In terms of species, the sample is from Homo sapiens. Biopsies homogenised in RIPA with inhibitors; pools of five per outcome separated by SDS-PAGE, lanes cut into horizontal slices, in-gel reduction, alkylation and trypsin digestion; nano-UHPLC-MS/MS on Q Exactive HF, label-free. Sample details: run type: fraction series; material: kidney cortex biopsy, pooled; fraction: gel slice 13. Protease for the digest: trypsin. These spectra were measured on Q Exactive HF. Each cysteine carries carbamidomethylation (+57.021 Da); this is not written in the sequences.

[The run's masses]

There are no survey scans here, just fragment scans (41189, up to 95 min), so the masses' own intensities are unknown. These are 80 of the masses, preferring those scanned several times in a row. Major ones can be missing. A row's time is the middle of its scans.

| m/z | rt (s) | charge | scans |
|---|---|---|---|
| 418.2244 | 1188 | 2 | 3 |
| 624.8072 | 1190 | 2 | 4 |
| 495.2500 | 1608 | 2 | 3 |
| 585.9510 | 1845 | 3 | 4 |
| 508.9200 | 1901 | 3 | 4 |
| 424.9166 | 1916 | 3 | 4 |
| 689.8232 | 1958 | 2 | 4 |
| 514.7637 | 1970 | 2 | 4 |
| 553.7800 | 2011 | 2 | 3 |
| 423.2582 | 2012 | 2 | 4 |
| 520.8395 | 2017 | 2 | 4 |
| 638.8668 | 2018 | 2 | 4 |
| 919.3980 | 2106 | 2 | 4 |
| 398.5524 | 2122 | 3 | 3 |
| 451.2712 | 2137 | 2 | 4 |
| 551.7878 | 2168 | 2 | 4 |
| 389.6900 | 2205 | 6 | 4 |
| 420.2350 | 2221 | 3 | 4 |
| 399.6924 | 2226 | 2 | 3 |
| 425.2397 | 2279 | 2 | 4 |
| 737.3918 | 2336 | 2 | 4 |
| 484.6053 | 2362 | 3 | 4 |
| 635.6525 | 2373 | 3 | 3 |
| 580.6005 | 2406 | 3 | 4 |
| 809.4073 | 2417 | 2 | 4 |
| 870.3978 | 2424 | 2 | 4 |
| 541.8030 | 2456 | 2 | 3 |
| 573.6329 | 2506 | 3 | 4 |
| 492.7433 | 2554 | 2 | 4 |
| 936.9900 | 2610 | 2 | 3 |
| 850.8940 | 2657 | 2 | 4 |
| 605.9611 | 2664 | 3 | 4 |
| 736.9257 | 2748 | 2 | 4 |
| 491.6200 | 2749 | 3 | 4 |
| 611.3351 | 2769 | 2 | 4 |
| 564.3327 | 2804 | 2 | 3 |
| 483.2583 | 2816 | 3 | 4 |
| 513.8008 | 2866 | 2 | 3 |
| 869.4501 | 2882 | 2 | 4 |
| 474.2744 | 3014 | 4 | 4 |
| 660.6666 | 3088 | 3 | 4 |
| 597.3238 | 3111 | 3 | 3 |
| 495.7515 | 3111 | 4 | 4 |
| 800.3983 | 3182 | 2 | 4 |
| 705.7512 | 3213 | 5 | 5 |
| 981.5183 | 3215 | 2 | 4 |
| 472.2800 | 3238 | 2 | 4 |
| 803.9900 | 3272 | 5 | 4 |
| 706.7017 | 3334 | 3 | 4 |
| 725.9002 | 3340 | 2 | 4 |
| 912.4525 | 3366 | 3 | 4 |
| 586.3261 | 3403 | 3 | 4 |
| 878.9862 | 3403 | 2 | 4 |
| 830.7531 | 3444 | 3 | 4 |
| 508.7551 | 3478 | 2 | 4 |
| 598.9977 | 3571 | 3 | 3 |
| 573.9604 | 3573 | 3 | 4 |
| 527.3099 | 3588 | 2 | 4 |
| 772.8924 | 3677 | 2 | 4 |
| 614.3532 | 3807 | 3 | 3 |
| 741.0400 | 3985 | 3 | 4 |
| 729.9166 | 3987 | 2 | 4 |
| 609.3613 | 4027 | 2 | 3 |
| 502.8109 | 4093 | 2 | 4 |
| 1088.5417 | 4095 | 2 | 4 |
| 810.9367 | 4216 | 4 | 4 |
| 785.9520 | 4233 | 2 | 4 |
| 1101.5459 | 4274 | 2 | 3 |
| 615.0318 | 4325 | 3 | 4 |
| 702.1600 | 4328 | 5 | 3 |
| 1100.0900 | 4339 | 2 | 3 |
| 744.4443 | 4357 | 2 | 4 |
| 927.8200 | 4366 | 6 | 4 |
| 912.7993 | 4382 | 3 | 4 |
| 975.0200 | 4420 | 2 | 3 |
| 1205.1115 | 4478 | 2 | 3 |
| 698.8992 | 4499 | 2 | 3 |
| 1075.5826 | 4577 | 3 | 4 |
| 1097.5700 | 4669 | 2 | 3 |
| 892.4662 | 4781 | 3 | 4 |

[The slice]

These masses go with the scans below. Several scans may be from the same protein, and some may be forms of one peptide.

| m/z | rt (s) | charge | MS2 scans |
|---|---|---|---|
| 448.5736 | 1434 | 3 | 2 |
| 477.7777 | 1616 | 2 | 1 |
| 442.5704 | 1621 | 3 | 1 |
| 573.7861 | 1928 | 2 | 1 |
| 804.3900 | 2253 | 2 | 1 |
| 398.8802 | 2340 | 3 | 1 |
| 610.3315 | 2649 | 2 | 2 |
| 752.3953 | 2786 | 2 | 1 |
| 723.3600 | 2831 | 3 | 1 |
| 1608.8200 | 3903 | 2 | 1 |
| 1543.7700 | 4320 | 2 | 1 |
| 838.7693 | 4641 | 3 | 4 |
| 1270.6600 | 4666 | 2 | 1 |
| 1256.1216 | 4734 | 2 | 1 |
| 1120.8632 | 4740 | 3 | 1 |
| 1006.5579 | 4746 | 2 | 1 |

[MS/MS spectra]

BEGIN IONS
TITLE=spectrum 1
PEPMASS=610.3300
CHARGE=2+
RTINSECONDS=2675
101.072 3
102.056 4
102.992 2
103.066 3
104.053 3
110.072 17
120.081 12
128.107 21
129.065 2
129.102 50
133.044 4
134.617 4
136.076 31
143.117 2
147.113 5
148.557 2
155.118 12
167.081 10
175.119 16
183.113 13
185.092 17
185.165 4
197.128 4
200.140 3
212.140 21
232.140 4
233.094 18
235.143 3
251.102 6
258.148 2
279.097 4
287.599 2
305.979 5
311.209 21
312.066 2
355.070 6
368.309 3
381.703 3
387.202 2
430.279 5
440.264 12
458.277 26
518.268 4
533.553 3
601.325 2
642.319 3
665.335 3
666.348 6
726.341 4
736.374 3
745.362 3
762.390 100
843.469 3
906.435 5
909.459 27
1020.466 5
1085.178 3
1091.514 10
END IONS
What it could be:
  [Delta:H(2)C(2)]-VGKFPFAANSR (prob. 0.85)
Protein: Dihydrolipoyl dehydrogenase, mitochondrial (DLD, P09622)
Ions assigned:
y1 175.119
y5 518.268
y6 665.335
y7 762.390
y7++ 381.703
y8 909.459
b2 183.113
b3 311.209
b4 458.277
y7-NH3 745.362
b4-H2O 440.264
a2 155.118
a4 430.279
p-H2O++ 601.325
PFAA internal 387.202
immonium F 120.081

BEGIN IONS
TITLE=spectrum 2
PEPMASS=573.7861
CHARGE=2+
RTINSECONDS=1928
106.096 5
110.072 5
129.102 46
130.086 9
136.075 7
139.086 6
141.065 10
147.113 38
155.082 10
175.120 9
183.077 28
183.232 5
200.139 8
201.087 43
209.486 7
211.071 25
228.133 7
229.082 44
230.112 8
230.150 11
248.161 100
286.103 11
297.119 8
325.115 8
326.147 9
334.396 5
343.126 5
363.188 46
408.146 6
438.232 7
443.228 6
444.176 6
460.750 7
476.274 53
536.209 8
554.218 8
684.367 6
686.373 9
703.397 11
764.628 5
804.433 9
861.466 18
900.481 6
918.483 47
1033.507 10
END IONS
What it could be:
  [Acetyl]-ADGGTQVIDTK (prob. 0.85)
Protein: Dihydrolipoyl dehydrogenase, mitochondrial (DLD, P09622)
Ions assigned:
y1 147.113
y2 248.161
y3 363.188
y4 476.274
y6 703.397
y7 804.433
y8 861.466
y9 918.483
y10 1033.507
b2 229.082
b3 286.103
b4 343.126
b5 444.176
y1-H2O 129.102
y1-NH3 130.086
y2-H2O 230.150
y6-NH3 686.373
y9-H2O 900.481
b2-H2O 211.071
b4-H2O 325.115
b6-H2O 554.218
a2 201.087
QV-CO internal 200.139
QV internal 228.133
TQ internal 230.112

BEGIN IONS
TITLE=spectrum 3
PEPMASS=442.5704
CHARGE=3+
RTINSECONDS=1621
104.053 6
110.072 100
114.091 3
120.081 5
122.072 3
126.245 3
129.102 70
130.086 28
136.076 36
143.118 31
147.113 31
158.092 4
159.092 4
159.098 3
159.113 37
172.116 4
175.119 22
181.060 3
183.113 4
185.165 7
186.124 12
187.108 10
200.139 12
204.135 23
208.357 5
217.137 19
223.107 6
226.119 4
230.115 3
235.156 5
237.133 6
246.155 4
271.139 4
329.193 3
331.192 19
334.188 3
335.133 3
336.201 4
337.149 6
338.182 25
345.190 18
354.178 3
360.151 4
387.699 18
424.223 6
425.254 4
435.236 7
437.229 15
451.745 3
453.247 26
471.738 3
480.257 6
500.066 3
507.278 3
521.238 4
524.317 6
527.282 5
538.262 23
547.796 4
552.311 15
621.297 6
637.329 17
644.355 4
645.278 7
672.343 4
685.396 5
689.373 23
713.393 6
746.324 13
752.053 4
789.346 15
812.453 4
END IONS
What it could be:
  [Gln->pyro-Glu]-QNKVVHVNGYGK (prob. 0.99)
Protein: Dihydrolipoyl dehydrogenase, mitochondrial (DLD, P09622)
Ions assigned:
y1 147.113
y2 204.135
y4 424.223
y5 538.262
y6 637.329
y7++ 387.699
y8++ 437.229
b3 354.178
b4 453.247
b5 552.311
b6 689.373
b6++ 345.190
b8++ 451.745
b9++ 480.257
y1-H2O 129.102
y1-NH3 130.086
y2-H2O 186.124
y2-NH3 187.108
y5-NH3 521.238
b3-NH3 337.149
b4-H2O 435.236
b6-NH3 672.343
b9-NH3++ 471.738
a5 524.317
VH internal 237.133
VNG internal 271.139
NGY internal 335.133
VVH internal 336.201
immonium H 110.072
immonium Y 136.076

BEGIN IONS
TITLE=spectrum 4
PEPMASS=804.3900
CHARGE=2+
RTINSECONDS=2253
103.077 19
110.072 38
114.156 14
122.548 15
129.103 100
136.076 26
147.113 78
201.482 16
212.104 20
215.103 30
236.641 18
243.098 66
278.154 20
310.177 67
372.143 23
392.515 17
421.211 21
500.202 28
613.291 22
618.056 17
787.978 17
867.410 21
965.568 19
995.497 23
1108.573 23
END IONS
What it could be:
  [Delta:H(2)C(2)]-SEEQLKEEGIEYK (prob. 0.85)
Protein: Dihydrolipoyl dehydrogenase, mitochondrial (DLD, P09622)
Ions assigned:
y1 147.113
y2 310.177
y7 867.410
y8 995.497
y9 1108.573
b2 243.098
b3 372.143
b4 500.202
b5 613.291
y1-H2O 129.103
y3-H2O 421.211
a2 215.103
immonium Y 136.076

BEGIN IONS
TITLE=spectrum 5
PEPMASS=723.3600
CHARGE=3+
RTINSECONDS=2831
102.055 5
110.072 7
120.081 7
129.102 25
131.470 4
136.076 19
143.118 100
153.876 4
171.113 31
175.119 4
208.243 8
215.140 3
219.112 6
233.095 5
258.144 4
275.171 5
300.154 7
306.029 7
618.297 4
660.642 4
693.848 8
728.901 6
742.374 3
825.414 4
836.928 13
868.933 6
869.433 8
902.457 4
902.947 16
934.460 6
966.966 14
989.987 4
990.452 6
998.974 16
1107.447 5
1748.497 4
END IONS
What it could be:
  GIEMSEVRLNLDKM[Oxidation]MEQK as its M+1 isotope (prob. 0.60)
  GIEMSEVRLNLDKMM[Oxidation]EQK as its M+1 isotope (prob. 0.25)
The site of the modification is ambiguous.
Protein: Dihydrolipoyl dehydrogenase, mitochondrial (DLD, P09622)
Ions assigned for the first candidate:
y2 275.171
y13++ 825.414
y14++ 868.933
y15++ 934.460
y16++ 998.974
b2 171.113
b3 300.154
b8 902.457
y1-H2O 129.102
y2-NH3 258.144
y16-H2O++ 989.987
y16-NH3++ 990.452
a2 143.118
immonium E 102.055
y14++ isotope 869.433

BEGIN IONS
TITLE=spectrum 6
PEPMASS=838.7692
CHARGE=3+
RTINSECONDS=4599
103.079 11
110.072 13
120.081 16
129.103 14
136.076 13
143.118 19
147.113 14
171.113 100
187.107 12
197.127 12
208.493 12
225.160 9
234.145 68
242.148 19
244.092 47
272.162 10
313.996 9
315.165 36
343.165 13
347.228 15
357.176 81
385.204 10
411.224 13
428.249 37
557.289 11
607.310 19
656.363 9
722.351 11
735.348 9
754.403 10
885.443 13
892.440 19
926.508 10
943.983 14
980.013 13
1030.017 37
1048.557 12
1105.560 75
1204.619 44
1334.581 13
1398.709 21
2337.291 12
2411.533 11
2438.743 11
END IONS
What it could be:
  LGADVTAVEFLGHVGGVGIDMEISK (prob. 0.99)
Protein: Dihydrolipoyl dehydrogenase, mitochondrial (DLD, P09622)
Ions assigned:
y1 147.113
y2 234.145
y3 347.228
y5 607.310
y8 892.440
y11 1105.560
y12 1204.619
y14 1398.709
y18++ 943.983
y20++ 1030.017
b2 171.113
b3 242.148
b4 357.176
b6 557.289
y1-H2O 129.103
y17-H2O++ 885.443
a2 143.118
GAD internal 244.092
VTA internal 272.162
VGID internal 385.204
immonium H 110.072
immonium F 120.081

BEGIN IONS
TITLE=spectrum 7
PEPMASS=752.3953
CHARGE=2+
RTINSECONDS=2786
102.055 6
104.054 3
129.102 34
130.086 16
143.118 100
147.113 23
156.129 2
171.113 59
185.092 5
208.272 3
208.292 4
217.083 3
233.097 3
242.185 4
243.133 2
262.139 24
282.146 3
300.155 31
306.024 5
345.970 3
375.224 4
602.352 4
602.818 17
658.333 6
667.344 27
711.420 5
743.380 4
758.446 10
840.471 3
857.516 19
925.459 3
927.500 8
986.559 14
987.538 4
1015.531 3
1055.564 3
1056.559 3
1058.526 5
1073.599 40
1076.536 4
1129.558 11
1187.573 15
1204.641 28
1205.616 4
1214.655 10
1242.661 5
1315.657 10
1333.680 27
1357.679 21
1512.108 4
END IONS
What it could be:
  GIEMSEVRLNLDK (prob. 0.99)
Protein: Dihydrolipoyl dehydrogenase, mitochondrial (DLD, P09622)
Ions assigned:
y1 147.113
y2 262.139
y3 375.224
y5 602.352
y6 758.446
y7 857.516
y8 986.559
y9 1073.599
y10 1204.641
y10++ 602.818
y11 1333.680
y11++ 667.344
b2 171.113
b3 300.155
b9 1015.531
b10 1129.558
b11 1242.661
b12 1357.679
y1-H2O 129.102
y1-NH3 130.086
y9-NH3 1056.559
y11-H2O 1315.657
y11-H2O++ 658.333
b3-H2O 282.146
a2 143.118
a11 1214.655
p-H2O++ 743.380
SE internal 217.083
IE internal 243.133
immonium E 102.055
immonium M 104.054

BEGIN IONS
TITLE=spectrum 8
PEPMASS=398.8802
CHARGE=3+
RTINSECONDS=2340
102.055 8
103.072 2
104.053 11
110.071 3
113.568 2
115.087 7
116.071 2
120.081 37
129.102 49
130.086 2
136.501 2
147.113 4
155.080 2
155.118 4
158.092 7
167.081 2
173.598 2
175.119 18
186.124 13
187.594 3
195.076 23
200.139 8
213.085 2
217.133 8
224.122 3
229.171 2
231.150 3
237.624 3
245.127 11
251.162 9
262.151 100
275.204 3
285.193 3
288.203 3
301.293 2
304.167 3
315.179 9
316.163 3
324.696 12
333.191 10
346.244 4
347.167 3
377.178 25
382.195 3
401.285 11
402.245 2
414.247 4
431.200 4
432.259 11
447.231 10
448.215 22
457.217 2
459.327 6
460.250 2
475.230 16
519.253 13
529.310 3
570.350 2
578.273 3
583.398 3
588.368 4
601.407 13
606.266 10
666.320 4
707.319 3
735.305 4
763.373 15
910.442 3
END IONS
What it could be:
  VGKFPFAAN[Deamidated]SR (prob. 0.99)
Protein: Dihydrolipoyl dehydrogenase, mitochondrial (DLD, P09622)
Ions assigned:
y1 175.119
y2 262.151
y3 377.178
y4 448.215
y5 519.253
y6 666.320
y7 763.373
y8 910.442
b3 285.193
b4 432.259
b5 529.310
y1-NH3 158.092
y2-NH3 245.127
b4-H2O 414.247
a2 129.102
GK internal 186.124
PFA internal 316.163
GKF internal 333.191
immonium F 120.081

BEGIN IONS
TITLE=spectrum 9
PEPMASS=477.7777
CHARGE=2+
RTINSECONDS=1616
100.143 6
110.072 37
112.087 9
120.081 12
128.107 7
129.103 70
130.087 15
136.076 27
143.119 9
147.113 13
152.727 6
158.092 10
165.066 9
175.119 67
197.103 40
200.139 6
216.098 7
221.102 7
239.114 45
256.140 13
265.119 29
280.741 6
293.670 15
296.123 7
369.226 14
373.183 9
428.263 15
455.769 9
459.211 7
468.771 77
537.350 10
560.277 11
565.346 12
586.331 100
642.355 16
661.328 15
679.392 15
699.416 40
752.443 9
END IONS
What it could be:
  [Acetyl]-GRIPVNTR (prob. 0.85)
Protein: Dihydrolipoyl dehydrogenase, mitochondrial (DLD, P09622)
Ions assigned:
y1 175.119
y5 586.331
y5++ 293.670
y6 699.416
y7++ 428.263
b2 256.140
b3 369.226
b5 565.346
b6 679.392
y1-NH3 158.092
y3-NH3 373.183
b2-NH3 239.114
a5 537.350
p-H2O++ 468.771
NT internal 216.098
immonium R-NH3 112.087

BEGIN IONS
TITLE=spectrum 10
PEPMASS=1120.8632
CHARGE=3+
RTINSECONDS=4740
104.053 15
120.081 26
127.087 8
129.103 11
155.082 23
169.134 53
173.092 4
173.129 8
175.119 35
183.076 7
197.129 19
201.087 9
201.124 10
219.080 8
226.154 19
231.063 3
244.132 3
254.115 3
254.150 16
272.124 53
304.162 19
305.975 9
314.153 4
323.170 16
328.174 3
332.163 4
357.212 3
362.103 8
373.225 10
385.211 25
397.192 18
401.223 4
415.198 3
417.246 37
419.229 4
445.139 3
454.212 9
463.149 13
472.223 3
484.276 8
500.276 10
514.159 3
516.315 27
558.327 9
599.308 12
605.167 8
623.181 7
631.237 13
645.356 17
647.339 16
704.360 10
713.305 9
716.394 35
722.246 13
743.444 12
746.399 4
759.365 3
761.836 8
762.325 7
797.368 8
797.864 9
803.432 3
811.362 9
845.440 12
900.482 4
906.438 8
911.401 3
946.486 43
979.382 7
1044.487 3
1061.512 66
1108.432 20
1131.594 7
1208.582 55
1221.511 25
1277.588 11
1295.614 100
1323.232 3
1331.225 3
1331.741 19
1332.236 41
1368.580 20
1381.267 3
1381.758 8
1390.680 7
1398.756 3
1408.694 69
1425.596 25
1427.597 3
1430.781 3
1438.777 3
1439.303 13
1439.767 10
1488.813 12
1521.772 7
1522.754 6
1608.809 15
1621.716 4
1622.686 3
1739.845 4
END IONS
What it could be:
  DDMTCVKEEIFGPVMSILSFDTEAEVLER (prob. 0.99)
Protein: 4-trimethylaminobutyraldehyde dehydrogenase (ALDH9A1, P49189)
Ions assigned:
y1 175.119
y2 304.162
y3 417.246
y4 516.315
y5 645.356
y6 716.394
y7 845.440
y8 946.486
y9 1061.512
y10 1208.582
y11 1295.614
y12 1408.694
y13 1521.772
y14 1608.809
y15 1739.845
b2 231.063
b3 362.103
b4 463.149
b5 623.181
b6 722.246
b8 979.382
b9 1108.432
b10 1221.511
b11 1368.580
b12 1425.596
b12++ 713.305
b13++ 761.836
b14 1621.716
b14++ 811.362
y9-NH3 1044.487
y11-H2O 1277.588
y12-H2O 1390.680
b4-H2O 445.139
b5-H2O 605.167
b16-H2O++ 911.401
GP-CO internal 127.087
GP internal 155.082
PV-CO internal 169.134
EA-CO internal 173.092
SI-CO internal 173.129
EA-H2O internal 183.076
PV internal 197.129
EA internal 201.087
SI internal 201.124
MS internal 219.080
GPV internal 254.150
MSI-H2O internal 314.153
MSI internal 332.163
VKE internal 357.212
PVMS internal 415.198
KEEI internal 500.276
immonium M 104.053
immonium F 120.081

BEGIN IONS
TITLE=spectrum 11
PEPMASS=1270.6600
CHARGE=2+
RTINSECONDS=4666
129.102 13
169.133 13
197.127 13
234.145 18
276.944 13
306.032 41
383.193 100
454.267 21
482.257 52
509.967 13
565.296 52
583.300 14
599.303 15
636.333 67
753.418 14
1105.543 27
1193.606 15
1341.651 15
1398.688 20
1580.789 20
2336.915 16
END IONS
What it could be:
  [Delta:H(2)C(2)]-LGADVTAVEFLGHVGGVGIDMEISK (prob. 0.40)
Protein: Dihydrolipoyl dehydrogenase, mitochondrial (DLD, P09622), if the peptide is right
Ions assigned:
y2 234.145
y11 1105.543
y13 1341.651
y14 1398.688
b2 197.127
b4 383.193
b5 482.257
b6 583.300
b8 753.418
y1-H2O 129.102
b6-H2O 565.296
b7-H2O 636.333
a2 169.133

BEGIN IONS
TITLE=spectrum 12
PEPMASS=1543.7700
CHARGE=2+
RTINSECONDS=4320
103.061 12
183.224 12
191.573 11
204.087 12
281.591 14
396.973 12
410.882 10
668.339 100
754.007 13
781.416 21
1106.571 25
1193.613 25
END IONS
What it could be:
  VVAELQAGTCFINNYNVSPVELPFGGYK (prob. 0.60)
Protein: 4-trimethylaminobutyraldehyde dehydrogenase (ALDH9A1, P49189), if the peptide is right
Ions assigned:
y6 668.339
y7 781.416
y10 1106.571
y11 1193.613

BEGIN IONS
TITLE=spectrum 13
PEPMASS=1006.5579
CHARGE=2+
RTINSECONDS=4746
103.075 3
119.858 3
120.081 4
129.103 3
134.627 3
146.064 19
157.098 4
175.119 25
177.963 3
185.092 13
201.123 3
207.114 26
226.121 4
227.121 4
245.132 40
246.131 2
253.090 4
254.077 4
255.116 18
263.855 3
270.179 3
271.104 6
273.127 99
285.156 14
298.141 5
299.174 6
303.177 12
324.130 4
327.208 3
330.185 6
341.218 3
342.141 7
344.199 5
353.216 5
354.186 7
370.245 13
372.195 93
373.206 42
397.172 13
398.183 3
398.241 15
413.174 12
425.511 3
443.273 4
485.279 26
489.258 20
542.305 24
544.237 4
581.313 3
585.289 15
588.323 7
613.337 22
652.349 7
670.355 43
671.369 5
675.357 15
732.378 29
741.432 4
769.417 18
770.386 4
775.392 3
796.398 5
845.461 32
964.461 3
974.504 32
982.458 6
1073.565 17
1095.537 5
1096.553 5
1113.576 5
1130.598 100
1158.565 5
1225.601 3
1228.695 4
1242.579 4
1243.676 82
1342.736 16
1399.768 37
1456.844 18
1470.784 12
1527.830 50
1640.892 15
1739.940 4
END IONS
What it could be:
  [Delta:H(2)C(2)]-M[Oxidation]VVIGAGVIGVELGSVWQR (prob. 0.90)
Protein: Dihydrolipoyl dehydrogenase, mitochondrial (DLD, P09622)
Ions assigned:
y1 175.119
y2 303.177
y3 489.258
y4 588.323
y5 675.357
y6 732.378
y7 845.461
y8 974.504
y9 1073.565
y10 1130.598
y11 1243.676
y12 1342.736
y13 1399.768
y14 1470.784
y15 1527.830
y16 1640.892
b2 273.127
b3 372.195
b4 485.279
b5 542.305
b6 613.337
b7 670.355
b8 769.417
y10-NH3 1113.576
b2-H2O 255.116
b3-H2O 354.186
b7-H2O 652.349
a1 146.064
a2 245.132
a3 344.199
a8 741.432
GV-CO internal 129.103
GV internal 157.098
VIG internal 270.179
GAGV internal 285.156
VIGA internal 341.218

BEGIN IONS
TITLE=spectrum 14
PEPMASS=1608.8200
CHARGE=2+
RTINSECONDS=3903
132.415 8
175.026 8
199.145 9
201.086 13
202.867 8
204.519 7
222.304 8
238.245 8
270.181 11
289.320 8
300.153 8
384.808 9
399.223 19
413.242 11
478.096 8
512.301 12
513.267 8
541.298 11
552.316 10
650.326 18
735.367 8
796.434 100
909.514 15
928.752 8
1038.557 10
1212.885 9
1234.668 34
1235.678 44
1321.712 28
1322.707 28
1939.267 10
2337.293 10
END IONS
What it could be:
  VVAELQAGTCFINNYNVSPVELPFGGYKK as its M+2 isotope (prob. 0.70)
  VVAELQAGTCFINN[Deamidated]YNVSPVELPFGGYKK as its M+1 isotope (prob. 0.05)
  VVAELQAGTCFIN[Deamidated]NYNVSPVELPFGGYKK as its M+1 isotope (prob. 0.05)
Either deamidation, or the instrument picked a heavier isotope.
Protein: 4-trimethylaminobutyraldehyde dehydrogenase (ALDH9A1, P49189), if the peptide is right
Ions assigned for the first candidate:
y5 552.316
y7 796.434
y8 909.514
y9 1038.557
y11 1234.668
y12 1321.712
b2 199.145
b3 270.181
b4 399.223
b5 512.301
AE internal 201.086
VAE internal 300.153
PFGGYK internal 650.326
y11 isotope 1235.678
y12 isotope 1322.707

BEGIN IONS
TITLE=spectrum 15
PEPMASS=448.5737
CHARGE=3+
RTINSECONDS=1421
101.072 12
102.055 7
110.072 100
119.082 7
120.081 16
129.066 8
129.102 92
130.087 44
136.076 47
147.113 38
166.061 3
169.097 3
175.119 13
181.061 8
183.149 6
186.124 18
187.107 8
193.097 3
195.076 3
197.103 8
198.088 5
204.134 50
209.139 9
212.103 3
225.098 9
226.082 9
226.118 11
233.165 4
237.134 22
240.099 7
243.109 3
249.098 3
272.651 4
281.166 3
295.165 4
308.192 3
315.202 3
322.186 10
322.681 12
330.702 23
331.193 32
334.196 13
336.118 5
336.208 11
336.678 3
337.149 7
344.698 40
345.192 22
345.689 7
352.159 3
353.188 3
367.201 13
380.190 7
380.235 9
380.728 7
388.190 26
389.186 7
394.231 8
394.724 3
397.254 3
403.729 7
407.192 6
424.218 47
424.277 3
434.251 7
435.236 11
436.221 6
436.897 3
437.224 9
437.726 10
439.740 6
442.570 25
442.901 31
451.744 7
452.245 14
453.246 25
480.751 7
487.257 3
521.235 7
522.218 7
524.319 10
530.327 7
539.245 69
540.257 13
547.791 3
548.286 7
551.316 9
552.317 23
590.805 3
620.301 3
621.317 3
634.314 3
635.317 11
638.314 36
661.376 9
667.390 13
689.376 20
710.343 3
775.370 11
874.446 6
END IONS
Compared with scan 3, the neutral mass is about 18.01 Da heavier. The peaks in common include scan 3's y1, y2 and y4.
What it could be:
  QNKVVHVN[Deamidated]GYGK (prob. 0.99)
Protein: Dihydrolipoyl dehydrogenase, mitochondrial (DLD, P09622)
Ions assigned:
y1 147.113
y2 204.134
y3 367.201
y4 424.218
y5 539.245
y6 638.314
y7 775.370
y7++ 388.190
y8 874.446
y8++ 437.726
y9++ 487.257
b2 243.109
y1-H2O 129.102
y1-NH3 130.087
y2-H2O 186.124
y2-NH3 187.107
y4-NH3 407.192
y5-NH3 522.218
b2-H2O 225.098
b2-NH3 226.082
b3-H2O 353.188
b4-NH3 453.246
b5-NH3 552.317
b6-NH3 689.376
b6-H2O++ 344.698
b6-NH3++ 345.192
b7-H2O++ 394.231
b7-NH3++ 394.724
b8-H2O++ 451.744
b9-NH3++ 480.751
a1 101.072
p-H2O+++ 442.570
p-NH3+++ 442.901
VH-CO internal 209.139
VH internal 237.134
N[Deamidated]GY internal 336.118
HVN[Deamidated] internal 352.159
immonium H 110.072
immonium Y 136.076

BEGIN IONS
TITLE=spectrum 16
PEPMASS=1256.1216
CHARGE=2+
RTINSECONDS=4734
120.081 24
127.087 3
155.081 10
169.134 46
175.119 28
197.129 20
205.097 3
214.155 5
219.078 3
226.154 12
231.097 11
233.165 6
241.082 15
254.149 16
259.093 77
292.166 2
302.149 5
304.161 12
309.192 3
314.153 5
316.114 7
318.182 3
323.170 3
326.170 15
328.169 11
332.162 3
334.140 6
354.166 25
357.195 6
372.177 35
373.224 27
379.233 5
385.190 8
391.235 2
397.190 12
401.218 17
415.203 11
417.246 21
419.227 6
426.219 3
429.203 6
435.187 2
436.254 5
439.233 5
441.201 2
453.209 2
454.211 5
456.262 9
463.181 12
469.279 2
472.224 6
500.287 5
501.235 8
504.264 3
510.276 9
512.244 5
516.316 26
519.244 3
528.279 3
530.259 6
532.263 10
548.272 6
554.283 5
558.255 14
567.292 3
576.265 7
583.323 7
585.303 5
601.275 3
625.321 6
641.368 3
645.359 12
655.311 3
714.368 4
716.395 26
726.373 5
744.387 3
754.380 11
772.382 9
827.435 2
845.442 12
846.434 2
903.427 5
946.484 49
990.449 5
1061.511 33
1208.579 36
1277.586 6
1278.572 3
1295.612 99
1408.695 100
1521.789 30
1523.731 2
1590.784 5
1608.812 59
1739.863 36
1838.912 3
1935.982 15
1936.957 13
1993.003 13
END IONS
Against scan 10, the neutral mass is about 849.34 Da lighter. The peaks in common include that scan's y8, y9, y10, y11, y12, y13, y14 and y15. Shifted by that mass: scan 10's b9 to 259.093 (b2 here), b10 to 372.177 (b3 here), b11 to 519.244 (b4 here), b12 to 576.265 (b5 here), b14 to 772.382 (b7 here).
What it could be:
  EEIFGPVMSILSFDTEAEVLER (prob. 0.99)
Protein: 4-trimethylaminobutyraldehyde dehydrogenase (ALDH9A1, P49189)
Ions assigned:
y1 175.119
y2 304.161
y3 417.246
y4 516.316
y5 645.359
y6 716.395
y7 845.442
y8 946.484
y9 1061.511
y10 1208.579
y11 1295.612
y12 1408.695
y13 1521.789
y14 1608.812
y15 1739.863
y16 1838.912
y17 1935.982
y18 1993.003
b2 259.093
b3 372.177
b4 519.244
b5 576.265
b7 772.382
b8 903.427
b9 990.449
y7-H2O 827.435
y11-H2O 1277.586
y11-NH3 1278.572
y14-H2O 1590.784
b2-H2O 241.082
b3-H2O 354.166
b4-H2O 501.235
b5-H2O 558.255
b6-H2O 655.311
b7-H2O 754.380
a2 231.097
a5 548.272
GP-CO internal 127.087
GP internal 155.081
PV-CO internal 169.134
PV internal 197.129
FG internal 205.097
MS internal 219.078
GPV internal 254.149
FGP internal 302.149
MSI-H2O internal 314.153
IFG internal 318.182
PVM internal 328.169
MSI internal 332.162
GPVM internal 385.190
FGPV internal 401.218
PVMS internal 415.203
PVMSIL internal 641.368
immonium F 120.081

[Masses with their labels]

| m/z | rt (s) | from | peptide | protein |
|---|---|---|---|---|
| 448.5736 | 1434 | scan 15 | QNKVVHVN[Deamidated]GYGK | DLD |
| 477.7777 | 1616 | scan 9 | [Acetyl]-GRIPVNTR | DLD |
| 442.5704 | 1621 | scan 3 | [Gln->pyro-Glu]-QNKVVHVNGYGK | DLD |
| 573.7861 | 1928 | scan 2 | [Acetyl]-ADGGTQVIDTK | DLD |
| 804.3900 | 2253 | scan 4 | [Delta:H(2)C(2)]-SEEQLKEEGIEYK | DLD |
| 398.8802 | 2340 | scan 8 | VGKFPFAAN[Deamidated]SR | DLD |
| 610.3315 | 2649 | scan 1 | [Delta:H(2)C(2)]-VGKFPFAANSR | DLD |
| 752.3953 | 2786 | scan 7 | GIEMSEVRLNLDK | DLD |
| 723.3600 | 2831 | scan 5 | GIEMSEVRLNLDKM[Oxidation]MEQK as its M+1 isotope (site uncertain) | DLD |
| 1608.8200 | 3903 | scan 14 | VVAELQAGTCFINNYNVSPVELPFGGYKK as its M+2 isotope (uncertain) | ALDH9A1, if the peptide is right |
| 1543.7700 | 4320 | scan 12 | VVAELQAGTCFINNYNVSPVELPFGGYK (uncertain) | ALDH9A1, if the peptide is right |
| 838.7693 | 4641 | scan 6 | LGADVTAVEFLGHVGGVGIDMEISK | DLD |
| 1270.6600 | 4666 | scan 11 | [Delta:H(2)C(2)]-LGADVTAVEFLGHVGGVGIDMEISK (only a guess) | DLD, if the peptide is right |
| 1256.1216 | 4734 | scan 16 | EEIFGPVMSILSFDTEAEVLER | ALDH9A1 |
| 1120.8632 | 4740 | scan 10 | DDMTCVKEEIFGPVMSILSFDTEAEVLER | ALDH9A1 |
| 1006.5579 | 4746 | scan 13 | [Delta:H(2)C(2)]-M[Oxidation]VVIGAGVIGVELGSVWQR | DLD |

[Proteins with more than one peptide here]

- Scans 1, 2, 3, 4, 5, 6, 7, 8, 9, 13 and 15: 9 peptides of Dihydrolipoyl dehydrogenase, mitochondrial (DLD, P09622). These scans cover residues 110-127, 144-155, 167-177, 216-259, 335-342 and 405-428 of its 509 residues. Scan 11 may belong here too.
- Scans 10 and 16: 2 peptides of 4-trimethylaminobutyraldehyde dehydrogenase (ALDH9A1, P49189). These scans cover residues 383-411 of its 494 residues. Scans 12 and 14 may belong here too.